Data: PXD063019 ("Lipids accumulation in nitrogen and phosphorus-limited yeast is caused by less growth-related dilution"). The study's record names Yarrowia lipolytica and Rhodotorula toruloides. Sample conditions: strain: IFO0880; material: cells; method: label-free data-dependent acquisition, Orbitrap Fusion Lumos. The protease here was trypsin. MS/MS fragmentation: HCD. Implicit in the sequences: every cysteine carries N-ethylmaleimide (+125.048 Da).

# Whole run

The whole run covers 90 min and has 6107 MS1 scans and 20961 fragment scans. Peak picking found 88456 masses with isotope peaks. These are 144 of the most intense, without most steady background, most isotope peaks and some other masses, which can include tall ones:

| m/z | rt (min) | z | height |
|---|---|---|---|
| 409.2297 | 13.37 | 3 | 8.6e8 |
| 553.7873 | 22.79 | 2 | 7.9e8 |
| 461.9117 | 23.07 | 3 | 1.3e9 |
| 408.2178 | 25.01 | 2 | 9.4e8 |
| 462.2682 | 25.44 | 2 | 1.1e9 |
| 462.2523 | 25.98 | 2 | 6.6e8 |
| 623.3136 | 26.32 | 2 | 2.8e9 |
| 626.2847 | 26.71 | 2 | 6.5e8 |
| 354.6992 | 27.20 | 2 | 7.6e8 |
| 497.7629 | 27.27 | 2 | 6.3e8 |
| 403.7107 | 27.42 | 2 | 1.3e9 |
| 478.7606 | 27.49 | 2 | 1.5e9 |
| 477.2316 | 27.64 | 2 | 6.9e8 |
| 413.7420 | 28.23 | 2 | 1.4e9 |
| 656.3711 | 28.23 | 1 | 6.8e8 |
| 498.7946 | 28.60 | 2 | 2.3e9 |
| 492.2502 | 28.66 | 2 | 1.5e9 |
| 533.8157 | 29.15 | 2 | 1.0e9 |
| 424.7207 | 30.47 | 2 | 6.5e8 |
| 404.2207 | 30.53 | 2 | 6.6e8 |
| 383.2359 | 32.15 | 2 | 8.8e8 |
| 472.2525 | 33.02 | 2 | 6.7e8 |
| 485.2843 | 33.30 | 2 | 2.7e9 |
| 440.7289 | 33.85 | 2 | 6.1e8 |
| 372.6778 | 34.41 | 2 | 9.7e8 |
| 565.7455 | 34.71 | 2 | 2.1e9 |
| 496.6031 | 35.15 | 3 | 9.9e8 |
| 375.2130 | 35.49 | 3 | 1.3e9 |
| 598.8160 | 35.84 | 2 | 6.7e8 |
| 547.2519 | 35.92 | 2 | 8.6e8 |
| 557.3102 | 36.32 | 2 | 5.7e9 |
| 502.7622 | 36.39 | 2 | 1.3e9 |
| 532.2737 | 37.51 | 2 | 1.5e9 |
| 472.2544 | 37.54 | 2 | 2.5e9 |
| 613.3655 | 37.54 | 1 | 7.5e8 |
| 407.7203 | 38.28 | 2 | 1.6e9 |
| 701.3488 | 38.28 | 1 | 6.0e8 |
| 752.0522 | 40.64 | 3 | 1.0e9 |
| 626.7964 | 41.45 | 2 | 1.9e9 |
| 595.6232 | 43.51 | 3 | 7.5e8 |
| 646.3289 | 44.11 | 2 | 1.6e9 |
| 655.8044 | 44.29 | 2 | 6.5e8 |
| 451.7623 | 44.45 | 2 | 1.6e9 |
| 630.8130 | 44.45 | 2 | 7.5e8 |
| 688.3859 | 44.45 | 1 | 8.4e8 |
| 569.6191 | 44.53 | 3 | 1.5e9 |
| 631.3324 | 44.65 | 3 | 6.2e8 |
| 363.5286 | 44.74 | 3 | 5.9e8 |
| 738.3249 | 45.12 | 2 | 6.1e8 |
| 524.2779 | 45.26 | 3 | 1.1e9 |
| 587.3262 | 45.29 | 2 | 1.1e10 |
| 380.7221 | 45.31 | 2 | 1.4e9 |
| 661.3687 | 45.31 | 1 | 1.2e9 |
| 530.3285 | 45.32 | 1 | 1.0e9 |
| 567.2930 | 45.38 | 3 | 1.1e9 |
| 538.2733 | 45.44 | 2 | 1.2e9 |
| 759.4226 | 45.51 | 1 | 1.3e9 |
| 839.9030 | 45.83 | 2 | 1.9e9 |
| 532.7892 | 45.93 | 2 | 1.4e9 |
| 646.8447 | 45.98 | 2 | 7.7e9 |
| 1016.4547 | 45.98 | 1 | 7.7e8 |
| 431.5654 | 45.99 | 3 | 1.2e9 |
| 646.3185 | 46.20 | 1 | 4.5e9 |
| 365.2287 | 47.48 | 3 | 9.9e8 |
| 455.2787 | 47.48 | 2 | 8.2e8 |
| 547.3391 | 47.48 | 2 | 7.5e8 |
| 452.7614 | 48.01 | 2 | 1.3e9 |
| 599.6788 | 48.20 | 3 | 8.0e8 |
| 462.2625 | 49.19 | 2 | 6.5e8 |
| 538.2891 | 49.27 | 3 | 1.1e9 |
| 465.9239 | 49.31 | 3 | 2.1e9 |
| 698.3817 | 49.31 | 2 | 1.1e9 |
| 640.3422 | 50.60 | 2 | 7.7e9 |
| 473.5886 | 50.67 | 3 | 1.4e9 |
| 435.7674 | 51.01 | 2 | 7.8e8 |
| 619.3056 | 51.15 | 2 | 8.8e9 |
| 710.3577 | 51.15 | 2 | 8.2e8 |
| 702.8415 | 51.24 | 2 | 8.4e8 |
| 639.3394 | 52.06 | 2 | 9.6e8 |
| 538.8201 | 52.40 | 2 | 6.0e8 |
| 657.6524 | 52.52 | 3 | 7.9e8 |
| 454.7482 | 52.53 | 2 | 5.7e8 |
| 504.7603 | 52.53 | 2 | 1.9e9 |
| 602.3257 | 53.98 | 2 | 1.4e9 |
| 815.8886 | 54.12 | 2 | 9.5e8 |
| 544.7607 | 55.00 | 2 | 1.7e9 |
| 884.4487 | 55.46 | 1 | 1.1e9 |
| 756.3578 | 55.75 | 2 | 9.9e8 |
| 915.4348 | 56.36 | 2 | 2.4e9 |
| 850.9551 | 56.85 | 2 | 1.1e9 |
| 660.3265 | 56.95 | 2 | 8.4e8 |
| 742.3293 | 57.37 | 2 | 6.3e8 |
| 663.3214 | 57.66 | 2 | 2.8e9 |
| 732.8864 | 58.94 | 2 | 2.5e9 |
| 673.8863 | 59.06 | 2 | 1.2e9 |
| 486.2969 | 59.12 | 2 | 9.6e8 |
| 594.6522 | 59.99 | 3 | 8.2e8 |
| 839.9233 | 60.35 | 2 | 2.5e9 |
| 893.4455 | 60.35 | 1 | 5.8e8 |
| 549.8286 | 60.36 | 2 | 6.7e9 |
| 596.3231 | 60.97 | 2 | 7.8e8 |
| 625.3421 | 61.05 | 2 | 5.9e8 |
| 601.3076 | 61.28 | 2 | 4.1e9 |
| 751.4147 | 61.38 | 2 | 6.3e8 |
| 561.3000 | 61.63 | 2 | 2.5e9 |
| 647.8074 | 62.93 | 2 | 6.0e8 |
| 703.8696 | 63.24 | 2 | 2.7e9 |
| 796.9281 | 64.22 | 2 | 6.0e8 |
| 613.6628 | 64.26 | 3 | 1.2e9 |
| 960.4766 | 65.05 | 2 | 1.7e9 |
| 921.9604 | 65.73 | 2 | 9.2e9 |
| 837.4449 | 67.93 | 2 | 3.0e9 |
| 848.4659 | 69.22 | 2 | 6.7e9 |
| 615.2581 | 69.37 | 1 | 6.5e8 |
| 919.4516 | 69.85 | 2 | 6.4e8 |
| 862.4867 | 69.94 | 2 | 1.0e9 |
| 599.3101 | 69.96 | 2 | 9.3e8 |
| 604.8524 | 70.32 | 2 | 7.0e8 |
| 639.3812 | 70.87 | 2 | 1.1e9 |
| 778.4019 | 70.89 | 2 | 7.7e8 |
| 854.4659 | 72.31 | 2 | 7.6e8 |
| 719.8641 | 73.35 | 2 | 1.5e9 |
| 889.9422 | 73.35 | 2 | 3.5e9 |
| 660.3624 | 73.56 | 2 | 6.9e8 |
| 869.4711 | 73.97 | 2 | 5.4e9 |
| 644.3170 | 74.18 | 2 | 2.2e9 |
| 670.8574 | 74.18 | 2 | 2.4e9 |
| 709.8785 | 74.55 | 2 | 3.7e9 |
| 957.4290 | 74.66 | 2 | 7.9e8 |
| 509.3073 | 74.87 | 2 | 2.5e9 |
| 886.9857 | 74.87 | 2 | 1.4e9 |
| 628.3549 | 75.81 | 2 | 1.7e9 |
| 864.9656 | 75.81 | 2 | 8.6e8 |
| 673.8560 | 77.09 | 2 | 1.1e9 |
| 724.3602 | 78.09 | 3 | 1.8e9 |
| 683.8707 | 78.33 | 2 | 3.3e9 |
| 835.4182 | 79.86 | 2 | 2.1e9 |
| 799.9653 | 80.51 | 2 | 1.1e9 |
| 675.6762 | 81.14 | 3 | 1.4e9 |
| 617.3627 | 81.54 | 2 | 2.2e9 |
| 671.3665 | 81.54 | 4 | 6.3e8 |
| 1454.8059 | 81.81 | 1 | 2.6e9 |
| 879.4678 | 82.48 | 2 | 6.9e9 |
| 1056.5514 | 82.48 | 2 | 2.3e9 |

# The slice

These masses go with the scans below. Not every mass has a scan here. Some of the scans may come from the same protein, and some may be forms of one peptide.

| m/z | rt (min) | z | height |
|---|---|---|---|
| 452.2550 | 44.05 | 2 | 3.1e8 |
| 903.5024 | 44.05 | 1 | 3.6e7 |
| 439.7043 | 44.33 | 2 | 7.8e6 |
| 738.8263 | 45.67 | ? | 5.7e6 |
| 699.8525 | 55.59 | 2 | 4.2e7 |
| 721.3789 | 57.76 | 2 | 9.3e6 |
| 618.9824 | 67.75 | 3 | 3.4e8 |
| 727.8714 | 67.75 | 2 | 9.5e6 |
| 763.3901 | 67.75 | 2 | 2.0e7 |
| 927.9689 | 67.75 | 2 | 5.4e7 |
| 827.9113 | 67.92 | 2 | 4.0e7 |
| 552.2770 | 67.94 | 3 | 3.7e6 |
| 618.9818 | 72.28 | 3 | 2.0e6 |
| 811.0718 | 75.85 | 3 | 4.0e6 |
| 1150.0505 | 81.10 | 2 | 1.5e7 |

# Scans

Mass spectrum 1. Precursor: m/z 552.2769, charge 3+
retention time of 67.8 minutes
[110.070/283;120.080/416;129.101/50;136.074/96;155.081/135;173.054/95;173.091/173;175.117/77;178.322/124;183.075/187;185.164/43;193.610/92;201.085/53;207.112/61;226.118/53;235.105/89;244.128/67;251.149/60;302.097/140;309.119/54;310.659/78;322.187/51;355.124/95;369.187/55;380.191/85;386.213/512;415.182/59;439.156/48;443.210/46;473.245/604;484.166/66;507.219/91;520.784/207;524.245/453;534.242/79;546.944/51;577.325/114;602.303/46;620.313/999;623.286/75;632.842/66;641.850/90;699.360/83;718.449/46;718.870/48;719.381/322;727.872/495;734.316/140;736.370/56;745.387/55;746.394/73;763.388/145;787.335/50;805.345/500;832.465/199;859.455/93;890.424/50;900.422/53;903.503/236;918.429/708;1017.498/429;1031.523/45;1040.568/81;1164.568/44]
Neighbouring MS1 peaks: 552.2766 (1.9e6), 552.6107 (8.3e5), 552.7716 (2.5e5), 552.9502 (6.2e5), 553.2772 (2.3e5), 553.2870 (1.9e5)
Marked peaks:
| m/z | ion |
|---|---|
| 620.313 | y5 |
| 918.429 | b9-H2O |
| 473.245 | y4 |
| 386.213 | y3 |
| 805.345 | b8-H2O |
| 727.872 | y13 2+ |
| 1017.498 | b10-H2O |
| 120.080 | immonium F |
| 719.381 | y6 |
| 110.070 | immonium H |
| 903.503 | y8 |
| 520.784 | y9 2+ |
| 832.465 | y7 |
| 183.075 | b2-H2O |
| 173.091 | a2 |
| 763.388 | y14 2+ |
| 302.097 | internal GDE |
| 577.325 | y10 2+ |
| 355.124 | b4-H2O |
| 173.054 | internal GD |
| 193.610 | y3 2+ |
| 641.850 | y11 2+ |
| 235.105 | internal FS |
| 380.191 | internal EIH |
| 699.360 | y12 2+ |
| 1040.568 | y9 |
| 310.659 | y5 2+ |
| 175.117 | y1 |
| 632.842 | y11-H2O 2+ |
| 484.166 | b5-H2O |
| 207.112 | internal FS-CO |
| 251.149 | internal IH |
| 415.182 | internal GDEI |
| 369.187 | y3-NH3 |
| 201.085 | b2 |
| 322.187 | internal IHA |
| 718.870 | y13-H2O 2+ |
| 602.303 | y5-H2O |
| 1164.568 | b11-H2O |
Putative IDs:
1) EAGDEIHALVFSPNR | very strong
From: Putative CPC2 protein (AAT19DRAFT_9909, A0A2T0A1B8)

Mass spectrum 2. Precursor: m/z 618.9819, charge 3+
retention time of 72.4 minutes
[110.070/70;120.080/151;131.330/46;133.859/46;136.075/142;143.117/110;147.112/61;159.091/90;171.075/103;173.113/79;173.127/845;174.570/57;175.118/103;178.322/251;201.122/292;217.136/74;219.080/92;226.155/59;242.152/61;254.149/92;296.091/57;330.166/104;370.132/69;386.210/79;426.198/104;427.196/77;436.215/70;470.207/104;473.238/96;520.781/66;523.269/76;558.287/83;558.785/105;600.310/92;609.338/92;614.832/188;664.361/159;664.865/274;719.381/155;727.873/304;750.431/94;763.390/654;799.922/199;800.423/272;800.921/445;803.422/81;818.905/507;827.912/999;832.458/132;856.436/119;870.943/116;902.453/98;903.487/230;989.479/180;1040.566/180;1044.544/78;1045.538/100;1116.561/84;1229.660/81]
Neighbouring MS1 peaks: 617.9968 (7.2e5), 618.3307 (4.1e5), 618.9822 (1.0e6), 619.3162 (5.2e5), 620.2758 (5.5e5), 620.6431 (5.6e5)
Against scan 1, the neutral mass is about 200.12 Da heavier. Recurring here: that scan's y4, y6, y7, y8, y9, y9 2+, y13 2+ and y14 2+.
Marked peaks:
| m/z | ion |
|---|---|
| 827.912 | y15 2+ |
| 173.127 | a2 |
| 763.390 | y14 2+ |
| 818.905 | y15-H2O 2+ |
| 727.873 | y13 2+ |
| 201.122 | b2 |
| 903.487 | y8 |
| 1040.566 | y9 |
| 719.381 | y6 |
| 120.080 | immonium F |
| 832.458 | y7 |
| 330.166 | b3 |
| 175.118 | y1 |
| 473.238 | y4 |
| 386.210 | y3 |
| 110.070 | immonium H |
| 520.781 | y9 2+ |
Putative IDs:
1) SLEAGDEIHALVFSPNR | very strong
From: Putative CPC2 protein (AAT19DRAFT_9909, A0A2T0A1B8)

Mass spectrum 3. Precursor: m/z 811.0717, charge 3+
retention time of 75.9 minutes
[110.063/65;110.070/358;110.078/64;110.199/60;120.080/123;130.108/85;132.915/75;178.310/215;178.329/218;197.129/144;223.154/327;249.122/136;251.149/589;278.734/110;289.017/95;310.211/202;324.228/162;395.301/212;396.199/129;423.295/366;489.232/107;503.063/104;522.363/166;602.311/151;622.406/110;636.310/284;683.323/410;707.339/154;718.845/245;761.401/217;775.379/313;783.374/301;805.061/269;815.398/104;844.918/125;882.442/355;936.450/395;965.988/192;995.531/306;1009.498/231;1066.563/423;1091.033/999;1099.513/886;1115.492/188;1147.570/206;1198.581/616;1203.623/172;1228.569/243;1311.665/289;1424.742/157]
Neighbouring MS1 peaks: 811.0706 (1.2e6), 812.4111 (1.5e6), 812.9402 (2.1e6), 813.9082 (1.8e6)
Marked peaks:
| m/z | ion |
|---|---|
| 1091.033 | y19 2+ |
| 251.149 | b2 |
| 1066.563 | y9 |
| 683.323 | b12 2+ |
| 110.070 | immonium H |
| 882.442 | y7 |
| 223.154 | a2 |
| 775.379 | b14 2+ |
| 995.531 | y8 |
| 783.374 | y6 |
| 636.310 | y5 |
| 805.061 | p-H2O 3+ |
| 718.845 | b13 2+ |
| 1228.569 | b11 |
| 1009.498 | y18 2+ |
| 1147.570 | y20 2+ |
| 965.988 | y17 2+ |
| 1115.492 | b10 |
| 1203.623 | y10 |
| 602.311 | y10 2+ |
| 396.199 | b3-H2O |
| 844.918 | y15 2+ |
| 120.080 | immonium F |
Putative IDs:
1) HLYSLEAGDEIHALVFSPNRY | very strong
From: Putative CPC2 protein (AAT19DRAFT_9909, A0A2T0A1B8)

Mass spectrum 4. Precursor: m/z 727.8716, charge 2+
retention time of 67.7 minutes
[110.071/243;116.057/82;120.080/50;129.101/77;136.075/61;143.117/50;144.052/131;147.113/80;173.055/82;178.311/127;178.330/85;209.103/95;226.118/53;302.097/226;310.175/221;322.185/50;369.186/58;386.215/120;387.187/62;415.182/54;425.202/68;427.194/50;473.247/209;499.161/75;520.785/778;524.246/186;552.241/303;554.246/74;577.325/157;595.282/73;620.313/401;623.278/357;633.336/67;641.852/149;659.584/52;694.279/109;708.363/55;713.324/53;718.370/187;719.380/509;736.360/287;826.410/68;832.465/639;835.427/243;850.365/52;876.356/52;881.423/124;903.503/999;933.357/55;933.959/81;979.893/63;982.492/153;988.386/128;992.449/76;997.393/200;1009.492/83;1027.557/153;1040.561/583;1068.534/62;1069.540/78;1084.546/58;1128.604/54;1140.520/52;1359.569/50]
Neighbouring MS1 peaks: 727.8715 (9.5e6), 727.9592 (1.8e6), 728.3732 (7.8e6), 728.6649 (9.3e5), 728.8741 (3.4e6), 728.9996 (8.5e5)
Compared with scan 1, the neutral mass is about 200.08 Da lighter. The peaks in common include that scan's y5, y6, y7, y8, y9, y9 2+, y10 2+ and y11 2+.
Marked peaks:
| m/z | ion |
|---|---|
| 903.503 | y8 |
| 520.785 | y9 2+ |
| 832.465 | y7 |
| 1040.561 | y9 |
| 719.380 | y6 |
| 620.313 | y5 |
| 623.278 | b6 |
| 552.241 | b5 |
| 736.360 | b7 |
| 110.071 | immonium H |
| 835.427 | b8 |
| 302.097 | b3 |
| 473.247 | y4 |
| 524.246 | a5 |
| 577.325 | y10 2+ |
| 982.492 | b9 |
| 641.852 | y11 2+ |
| 386.215 | y3 |
| 209.103 | internal HA |
| 173.055 | b2 |
| 1069.540 | b10 |
| 595.282 | a6 |
| 633.336 | y11-NH3 2+ |
| 387.187 | a4 |
| 369.186 | y3-NH3 |
| 708.363 | a7 |
| 415.182 | b4 |
| 120.080 | immonium F |
| 322.185 | internal IHA |
Putative IDs:
1) GDEIHALVFSPNR | very strong
From: Putative CPC2 protein (AAT19DRAFT_9909, A0A2T0A1B8)

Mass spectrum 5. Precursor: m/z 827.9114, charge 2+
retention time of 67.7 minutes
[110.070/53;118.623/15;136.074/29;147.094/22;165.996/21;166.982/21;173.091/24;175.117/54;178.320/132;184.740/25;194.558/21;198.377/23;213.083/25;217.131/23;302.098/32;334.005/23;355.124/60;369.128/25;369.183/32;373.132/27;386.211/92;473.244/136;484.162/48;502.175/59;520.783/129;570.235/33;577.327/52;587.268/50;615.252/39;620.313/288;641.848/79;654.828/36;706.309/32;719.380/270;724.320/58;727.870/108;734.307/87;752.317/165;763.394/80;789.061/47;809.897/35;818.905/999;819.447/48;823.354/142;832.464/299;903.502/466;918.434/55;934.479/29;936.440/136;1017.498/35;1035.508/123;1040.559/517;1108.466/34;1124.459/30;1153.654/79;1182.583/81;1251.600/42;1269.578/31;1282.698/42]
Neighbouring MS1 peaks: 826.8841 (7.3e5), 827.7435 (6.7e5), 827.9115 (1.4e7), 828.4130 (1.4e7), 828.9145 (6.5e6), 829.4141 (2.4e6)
Same neutral mass as scan 1, at another charge and at about the same time. The peaks in common include scan 1's y7, y8, y9, y9 2+, y10 2+, y11 2+, y13 2+ and y14 2+.
Marked peaks:
| m/z | ion |
|---|---|
| 818.905 | p-H2O 2+ |
| 1040.559 | y9 |
| 903.502 | y8 |
| 832.464 | y7 |
| 620.313 | y5 |
| 719.380 | y6 |
| 752.317 | b7 |
| 823.354 | b8 |
| 936.440 | b9 |
| 473.244 | y4 |
| 520.783 | y9 2+ |
| 1035.508 | b10 |
| 727.870 | y13 2+ |
| 386.211 | y3 |
| 734.307 | b7-H2O |
| 1182.583 | b11 |
| 763.394 | y14 2+ |
| 641.848 | y11 2+ |
| 1153.654 | y10 |
| 355.124 | b4-H2O |
| 502.175 | b5 |
| 724.320 | a7 |
| 918.434 | b9-H2O |
| 175.117 | y1 |
| 110.070 | immonium H |
| 577.327 | y10 2+ |
| 587.268 | a6 |
| 484.162 | b5-H2O |
| 1251.600 | b12-H2O |
| 1282.698 | y11 |
| 615.252 | b6 |
| 1017.498 | b10-H2O |
| 302.098 | internal GDE |
| 369.183 | y3-NH3 |
| 373.132 | b4 |
| 173.091 | a2 |
Putative IDs:
1) EAGDEIHALVFSPNR | very strong
From: Putative CPC2 protein (AAT19DRAFT_9909, A0A2T0A1B8)

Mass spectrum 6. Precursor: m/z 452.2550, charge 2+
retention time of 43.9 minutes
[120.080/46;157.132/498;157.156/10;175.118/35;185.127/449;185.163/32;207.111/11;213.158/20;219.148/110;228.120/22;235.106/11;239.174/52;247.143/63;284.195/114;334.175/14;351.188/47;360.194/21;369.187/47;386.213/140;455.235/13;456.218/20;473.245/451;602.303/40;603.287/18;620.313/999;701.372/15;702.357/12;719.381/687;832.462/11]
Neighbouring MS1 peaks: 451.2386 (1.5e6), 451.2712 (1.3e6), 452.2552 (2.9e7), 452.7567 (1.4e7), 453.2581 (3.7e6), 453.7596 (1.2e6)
Against scan 4, this peptide measures about 551.23 Da lighter. Shared peaks include scan 4's y3, y4, y5, y6 and y7. Shifted by that mass: that scan's b7 to 185.127 (b2 here), b8 to 284.195 (b3 here).
Marked peaks:
| m/z | ion |
|---|---|
| 620.313 | y5 |
| 719.381 | y6 |
| 157.132 | a2 |
| 473.245 | y4 |
| 185.127 | b2 |
| 386.213 | y3 |
| 284.195 | b3 |
| 219.148 | internal VF-CO |
| 247.143 | internal VF |
| 351.188 | y6-H2O 2+ |
| 369.187 | y3-NH3 |
| 120.080 | immonium F |
| 602.303 | y5-H2O |
| 175.118 | y1 |
| 185.163 | internal LV-CO |
| 228.120 | y4-H2O 2+ |
| 360.194 | y6 2+ |
| 213.158 | internal LV |
| 456.218 | y4-NH3 |
| 603.287 | y5-NH3 |
| 701.372 | y6-H2O |
| 334.175 | internal VFS |
| 455.235 | y4-H2O |
| 702.357 | y6-NH3 |
| 235.106 | internal FS |
| 207.111 | internal FS-CO |
| 832.462 | y7 |
Putative IDs:
1) ALVFSPNR | very strong
From: Putative CPC2 protein (AAT19DRAFT_9909, A0A2T0A1B8)

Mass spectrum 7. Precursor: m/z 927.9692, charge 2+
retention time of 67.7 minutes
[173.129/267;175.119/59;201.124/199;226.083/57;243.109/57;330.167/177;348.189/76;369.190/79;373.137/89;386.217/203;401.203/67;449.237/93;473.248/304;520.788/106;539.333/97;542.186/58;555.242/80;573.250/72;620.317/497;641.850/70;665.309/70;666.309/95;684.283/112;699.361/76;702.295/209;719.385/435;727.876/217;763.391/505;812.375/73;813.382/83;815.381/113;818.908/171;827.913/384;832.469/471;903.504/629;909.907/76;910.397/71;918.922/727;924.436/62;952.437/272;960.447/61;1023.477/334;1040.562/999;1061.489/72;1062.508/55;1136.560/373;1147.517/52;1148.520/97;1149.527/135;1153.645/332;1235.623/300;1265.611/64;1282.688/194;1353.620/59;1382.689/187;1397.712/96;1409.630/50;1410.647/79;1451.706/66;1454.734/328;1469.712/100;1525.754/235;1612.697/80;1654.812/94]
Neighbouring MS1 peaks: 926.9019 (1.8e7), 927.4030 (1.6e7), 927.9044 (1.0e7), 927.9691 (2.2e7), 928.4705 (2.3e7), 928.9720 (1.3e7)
Same neutral mass as scan 2, in a different charge state, but 5 min earlier. The peaks in common include that scan's y6, y7, y8, y9, y9 2+, y13 2+, y14 2+ and y15 2+.
Marked peaks:
| m/z | ion |
|---|---|
| 1040.562 | y9 |
| 903.504 | y8 |
| 763.391 | y14 2+ |
| 620.317 | y5 |
| 832.469 | y7 |
| 719.385 | y6 |
| 827.913 | y15 2+ |
| 1136.560 | b11 |
| 1023.477 | b10 |
| 1153.645 | y10 |
| 1454.734 | y13 |
| 473.248 | y4 |
| 1235.623 | b12 |
| 952.437 | b9 |
| 173.129 | a2 |
| 1525.754 | y14 |
| 727.876 | y13 2+ |
| 702.295 | b7 |
| 386.217 | y3 |
| 201.124 | b2 |
| 1282.688 | y11 |
| 1382.689 | b13 |
| 330.167 | b3 |
| 818.908 | y15-H2O 2+ |
| 815.381 | b8 |
| 684.283 | b7-H2O |
| 520.788 | y9 2+ |
| 1469.712 | b14 |
| 1397.712 | y12 |
| 1654.812 | y15 |
| 373.137 | internal EAGD |
| 555.242 | b6-H2O |
| 369.190 | y3-NH3 |
| 699.361 | y12 2+ |
| 573.250 | b6 |
| 641.850 | y11 2+ |
| 401.203 | b4 |
| 1451.706 | b14-H2O |
| 924.436 | a9 |
| 175.119 | y1 |
Putative IDs:
1) SLEAGDEIHALVFSPNR | very strong
From: Putative CPC2 protein (AAT19DRAFT_9909, A0A2T0A1B8)

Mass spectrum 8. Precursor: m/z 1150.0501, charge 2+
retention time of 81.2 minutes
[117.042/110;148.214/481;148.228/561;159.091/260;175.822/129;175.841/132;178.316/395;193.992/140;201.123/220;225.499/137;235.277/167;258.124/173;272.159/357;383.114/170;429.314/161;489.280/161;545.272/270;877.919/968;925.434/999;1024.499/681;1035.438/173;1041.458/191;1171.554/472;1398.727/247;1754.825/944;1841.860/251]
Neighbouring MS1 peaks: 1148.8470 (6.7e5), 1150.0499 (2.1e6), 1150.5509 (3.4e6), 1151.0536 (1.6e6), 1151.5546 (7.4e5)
Marked peaks:
| m/z | ion |
|---|---|
| 925.434 | y8 |
| 877.919 | y16 2+ |
| 1754.825 | y16 |
| 1024.499 | y9 |
| 1171.554 | y10 |
| 272.159 | b3 |
| 545.272 | b5 |
| 159.091 | immonium W |
| 1841.860 | y17 |
| 201.123 | b2 |
| 258.124 | internal AW |
| 489.280 | y4 |
Putative IDs:
1) SLAWSPDGSNLFVGYTDSQVR | strong
From: Putative CPC2 protein (AAT19DRAFT_9909, A0A2T0A1B8)

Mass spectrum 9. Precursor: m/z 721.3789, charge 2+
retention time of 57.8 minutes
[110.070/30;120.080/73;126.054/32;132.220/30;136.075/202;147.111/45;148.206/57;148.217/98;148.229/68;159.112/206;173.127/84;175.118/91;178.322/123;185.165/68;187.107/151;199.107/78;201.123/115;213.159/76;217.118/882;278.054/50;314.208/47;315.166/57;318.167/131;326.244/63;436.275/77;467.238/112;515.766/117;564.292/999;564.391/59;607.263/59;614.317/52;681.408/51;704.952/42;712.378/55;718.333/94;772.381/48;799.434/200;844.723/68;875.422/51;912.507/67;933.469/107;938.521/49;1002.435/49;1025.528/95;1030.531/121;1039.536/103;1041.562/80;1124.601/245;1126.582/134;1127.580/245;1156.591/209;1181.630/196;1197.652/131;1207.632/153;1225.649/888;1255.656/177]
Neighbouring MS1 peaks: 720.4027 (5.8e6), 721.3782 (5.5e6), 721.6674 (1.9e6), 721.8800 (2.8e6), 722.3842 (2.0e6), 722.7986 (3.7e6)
Marked peaks:
| m/z | ion |
|---|---|
| 1225.649 | b11 |
| 217.118 | y2 |
| 1124.601 | b10 |
| 1156.591 | y10 |
| 159.112 | a2 |
| 799.434 | b7 |
| 1255.656 | y11 |
| 1207.632 | b11-H2O |
| 187.107 | b2 |
| 318.167 | y3 |
| 1197.652 | a11 |
| 201.123 | internal VT |
| 1025.528 | b9 |
| 1041.562 | y9 |
| 199.107 | y2-H2O |
| 912.507 | y8 |
| 712.378 | p-H2O 2+ |
Putative IDs:
1) SVVDEIRPEVTPT | very strong
From: Putative CPC2 protein (AAT19DRAFT_9909, A0A2T0A1B8)

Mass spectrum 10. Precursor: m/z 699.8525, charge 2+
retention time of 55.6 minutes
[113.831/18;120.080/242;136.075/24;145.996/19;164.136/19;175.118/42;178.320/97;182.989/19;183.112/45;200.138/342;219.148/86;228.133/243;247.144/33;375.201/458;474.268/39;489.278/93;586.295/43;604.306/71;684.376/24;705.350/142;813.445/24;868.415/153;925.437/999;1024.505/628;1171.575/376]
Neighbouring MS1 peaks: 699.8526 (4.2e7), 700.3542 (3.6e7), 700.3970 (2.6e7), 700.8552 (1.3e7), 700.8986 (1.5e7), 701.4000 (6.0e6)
Compared with scan 8, the neutral mass is about 900.40 Da lighter. Shared peaks include scan 8's y4, y8, y9 and y10.
Marked peaks:
| m/z | ion |
|---|---|
| 925.437 | y8 |
| 1024.505 | y9 |
| 375.201 | b3 |
| 1171.575 | y10 |
| 200.138 | a2 |
| 228.133 | b2 |
| 120.080 | immonium F |
| 868.415 | y7 |
| 705.350 | y6 |
| 489.278 | y4 |
| 219.148 | internal FV-CO |
| 604.306 | y5 |
| 586.295 | y10 2+ |
| 175.118 | y1 |
| 474.268 | b4 |
| 247.144 | internal FV |
| 136.075 | immonium Y |
Putative IDs:
1) NLFVGYTDSQVR | very strong
From: Putative CPC2 protein (AAT19DRAFT_9909, A0A2T0A1B8)

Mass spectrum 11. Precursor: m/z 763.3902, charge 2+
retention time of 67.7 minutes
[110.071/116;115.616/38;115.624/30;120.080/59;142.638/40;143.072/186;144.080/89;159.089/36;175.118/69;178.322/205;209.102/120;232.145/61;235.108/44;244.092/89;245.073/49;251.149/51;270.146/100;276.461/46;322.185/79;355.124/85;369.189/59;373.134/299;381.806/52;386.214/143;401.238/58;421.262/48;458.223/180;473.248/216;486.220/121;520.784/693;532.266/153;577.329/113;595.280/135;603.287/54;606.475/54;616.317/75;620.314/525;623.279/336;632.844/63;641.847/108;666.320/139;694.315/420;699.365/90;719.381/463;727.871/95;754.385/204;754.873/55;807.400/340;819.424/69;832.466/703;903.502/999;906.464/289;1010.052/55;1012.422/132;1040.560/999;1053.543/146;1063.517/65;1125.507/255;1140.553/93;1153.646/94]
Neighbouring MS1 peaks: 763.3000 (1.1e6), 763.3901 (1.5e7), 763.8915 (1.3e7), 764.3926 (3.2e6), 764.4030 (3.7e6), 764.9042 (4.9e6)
Compared with scan 4, this peptide measures about 71.04 Da heavier. The two peak together, so the shorter may have broken off the longer in the ion source. The peaks in common include that scan's y5, y6, y7, y8, y9, y9 2+, y10 2+ and y11 2+. Shifted by that mass: scan 4's b2 to 244.092 (b3 here), b3 to 373.134 (b4 here), b4 to 486.220 (b5 here), b5 to 623.279 (b6 here), b6 to 694.315 (b7 here).
Marked peaks:
| m/z | ion |
|---|---|
| 903.502 | y8 |
| 1040.560 | y9 |
| 832.466 | y7 |
| 520.784 | y9 2+ |
| 620.314 | y5 |
| 719.381 | y6 |
| 694.315 | b7 |
| 807.400 | b8 |
| 623.279 | b6 |
| 373.134 | b4 |
| 906.464 | b9 |
| 473.248 | y4 |
| 754.385 | p-H2O 2+ |
| 458.223 | a5 |
| 1053.543 | b10 |
| 386.214 | y3 |
| 666.320 | a7 |
| 595.280 | a6 |
| 486.220 | b5 |
| 209.102 | internal HA |
| 110.071 | immonium H |
| 577.329 | y10 2+ |
| 641.847 | y11 2+ |
| 727.871 | y13 2+ |
| 1153.646 | y10 |
| 1140.553 | b11 |
| 699.365 | y12 2+ |
| 244.092 | b3 |
| 355.124 | b4-H2O |
| 322.185 | internal IHA |
| 175.118 | y1 |
| 632.844 | y11-H2O 2+ |
| 369.189 | y3-NH3 |
| 120.080 | immonium F |
| 754.873 | p-NH3 2+ |
| 603.287 | y5-NH3 |
| 251.149 | internal IH |
| 235.108 | internal FS |
Putative IDs:
1) AGDEIHALVFSPNR | very strong
From: Putative CPC2 protein (AAT19DRAFT_9909, A0A2T0A1B8)

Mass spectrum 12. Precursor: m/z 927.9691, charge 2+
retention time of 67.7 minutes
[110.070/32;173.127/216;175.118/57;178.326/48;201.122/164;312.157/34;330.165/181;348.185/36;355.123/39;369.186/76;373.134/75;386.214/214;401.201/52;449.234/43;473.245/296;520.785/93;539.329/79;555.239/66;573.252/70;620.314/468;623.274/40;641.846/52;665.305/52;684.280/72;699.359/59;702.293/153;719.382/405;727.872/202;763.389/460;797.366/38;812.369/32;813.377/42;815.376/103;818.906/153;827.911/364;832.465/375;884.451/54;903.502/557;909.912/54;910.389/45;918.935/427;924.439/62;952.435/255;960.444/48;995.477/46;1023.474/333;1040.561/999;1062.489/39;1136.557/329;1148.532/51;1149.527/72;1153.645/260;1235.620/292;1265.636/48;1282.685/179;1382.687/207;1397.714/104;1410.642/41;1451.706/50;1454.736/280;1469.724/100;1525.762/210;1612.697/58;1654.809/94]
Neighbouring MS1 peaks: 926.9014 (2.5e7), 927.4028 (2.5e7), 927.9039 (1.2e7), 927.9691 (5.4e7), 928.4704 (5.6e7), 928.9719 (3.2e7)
The same precursor as scan 7 and at about the same time. Recurring here: scan 7's y12, y12 2+, y13, y13 2+, y14, y14 2+, y15 and y15 2+.
Marked peaks:
| m/z | ion |
|---|---|
| 1040.561 | y9 |
| 903.502 | y8 |
| 620.314 | y5 |
| 763.389 | y14 2+ |
| 719.382 | y6 |
| 832.465 | y7 |
| 827.911 | y15 2+ |
| 1023.474 | b10 |
| 1136.557 | b11 |
| 473.245 | y4 |
| 1235.620 | b12 |
| 1454.736 | y13 |
| 1153.645 | y10 |
| 952.435 | b9 |
| 173.127 | a2 |
| 386.214 | y3 |
| 1525.762 | y14 |
| 1382.687 | b13 |
| 727.872 | y13 2+ |
| 330.165 | b3 |
| 1282.685 | y11 |
| 201.122 | b2 |
| 702.293 | b7 |
| 818.906 | y15-H2O 2+ |
| 1397.714 | y12 |
| 815.376 | b8 |
| 1469.724 | b14 |
| 1654.809 | y15 |
| 520.785 | y9 2+ |
| 369.186 | y3-NH3 |
| 373.134 | internal EAGD |
| 684.280 | b7-H2O |
| 573.252 | b6 |
| 555.239 | b6-H2O |
| 924.439 | a9 |
| 699.359 | y12 2+ |
| 175.118 | y1 |
| 884.451 | y16 2+ |
| 401.201 | b4 |
| 641.846 | y11 2+ |
| 1451.706 | b14-H2O |
| 995.477 | a10 |
| 797.366 | b8-H2O |
| 312.157 | b3-H2O |
| 110.070 | immonium H |
Putative IDs:
1) SLEAGDEIHALVFSPNR | very strong
From: Putative CPC2 protein (AAT19DRAFT_9909, A0A2T0A1B8)

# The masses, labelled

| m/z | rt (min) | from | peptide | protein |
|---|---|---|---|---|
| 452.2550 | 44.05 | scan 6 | ALVFSPNR | Putative CPC2 protein (A0A2T0A1B8) |
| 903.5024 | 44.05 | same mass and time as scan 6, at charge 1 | ALVFSPNR | Putative CPC2 protein (A0A2T0A1B8) |
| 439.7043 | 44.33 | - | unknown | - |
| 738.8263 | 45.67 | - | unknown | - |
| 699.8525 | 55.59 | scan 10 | NLFVGYTDSQVR | Putative CPC2 protein (A0A2T0A1B8) |
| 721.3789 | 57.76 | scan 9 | SVVDEIRPEVTPT | Putative CPC2 protein (A0A2T0A1B8) |
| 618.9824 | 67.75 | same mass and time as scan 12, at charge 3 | SLEAGDEIHALVFSPNR | Putative CPC2 protein (A0A2T0A1B8) |
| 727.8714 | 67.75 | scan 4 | GDEIHALVFSPNR | Putative CPC2 protein (A0A2T0A1B8) |
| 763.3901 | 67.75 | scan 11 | AGDEIHALVFSPNR | Putative CPC2 protein (A0A2T0A1B8) |
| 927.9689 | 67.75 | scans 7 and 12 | SLEAGDEIHALVFSPNR | Putative CPC2 protein (A0A2T0A1B8) |
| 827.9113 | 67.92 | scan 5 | EAGDEIHALVFSPNR | Putative CPC2 protein (A0A2T0A1B8) |
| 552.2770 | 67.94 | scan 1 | EAGDEIHALVFSPNR | Putative CPC2 protein (A0A2T0A1B8) |
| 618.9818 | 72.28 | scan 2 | SLEAGDEIHALVFSPNR | Putative CPC2 protein (A0A2T0A1B8) |
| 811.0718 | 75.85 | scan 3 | HLYSLEAGDEIHALVFSPNRY | Putative CPC2 protein (A0A2T0A1B8) |
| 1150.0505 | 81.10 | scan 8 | SLAWSPDGSNLFVGYTDSQVR | Putative CPC2 protein (A0A2T0A1B8) |

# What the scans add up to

- Scans 1, 2, 3, 4, 5, 6, 7, 8, 9, 10, 11 and 12: 9 peptides of Putative CPC2 protein (AAT19DRAFT_9909, A0A2T0A1B8). These scans cover residues 226-246, 265-277 and 287-307 of its 313 residues.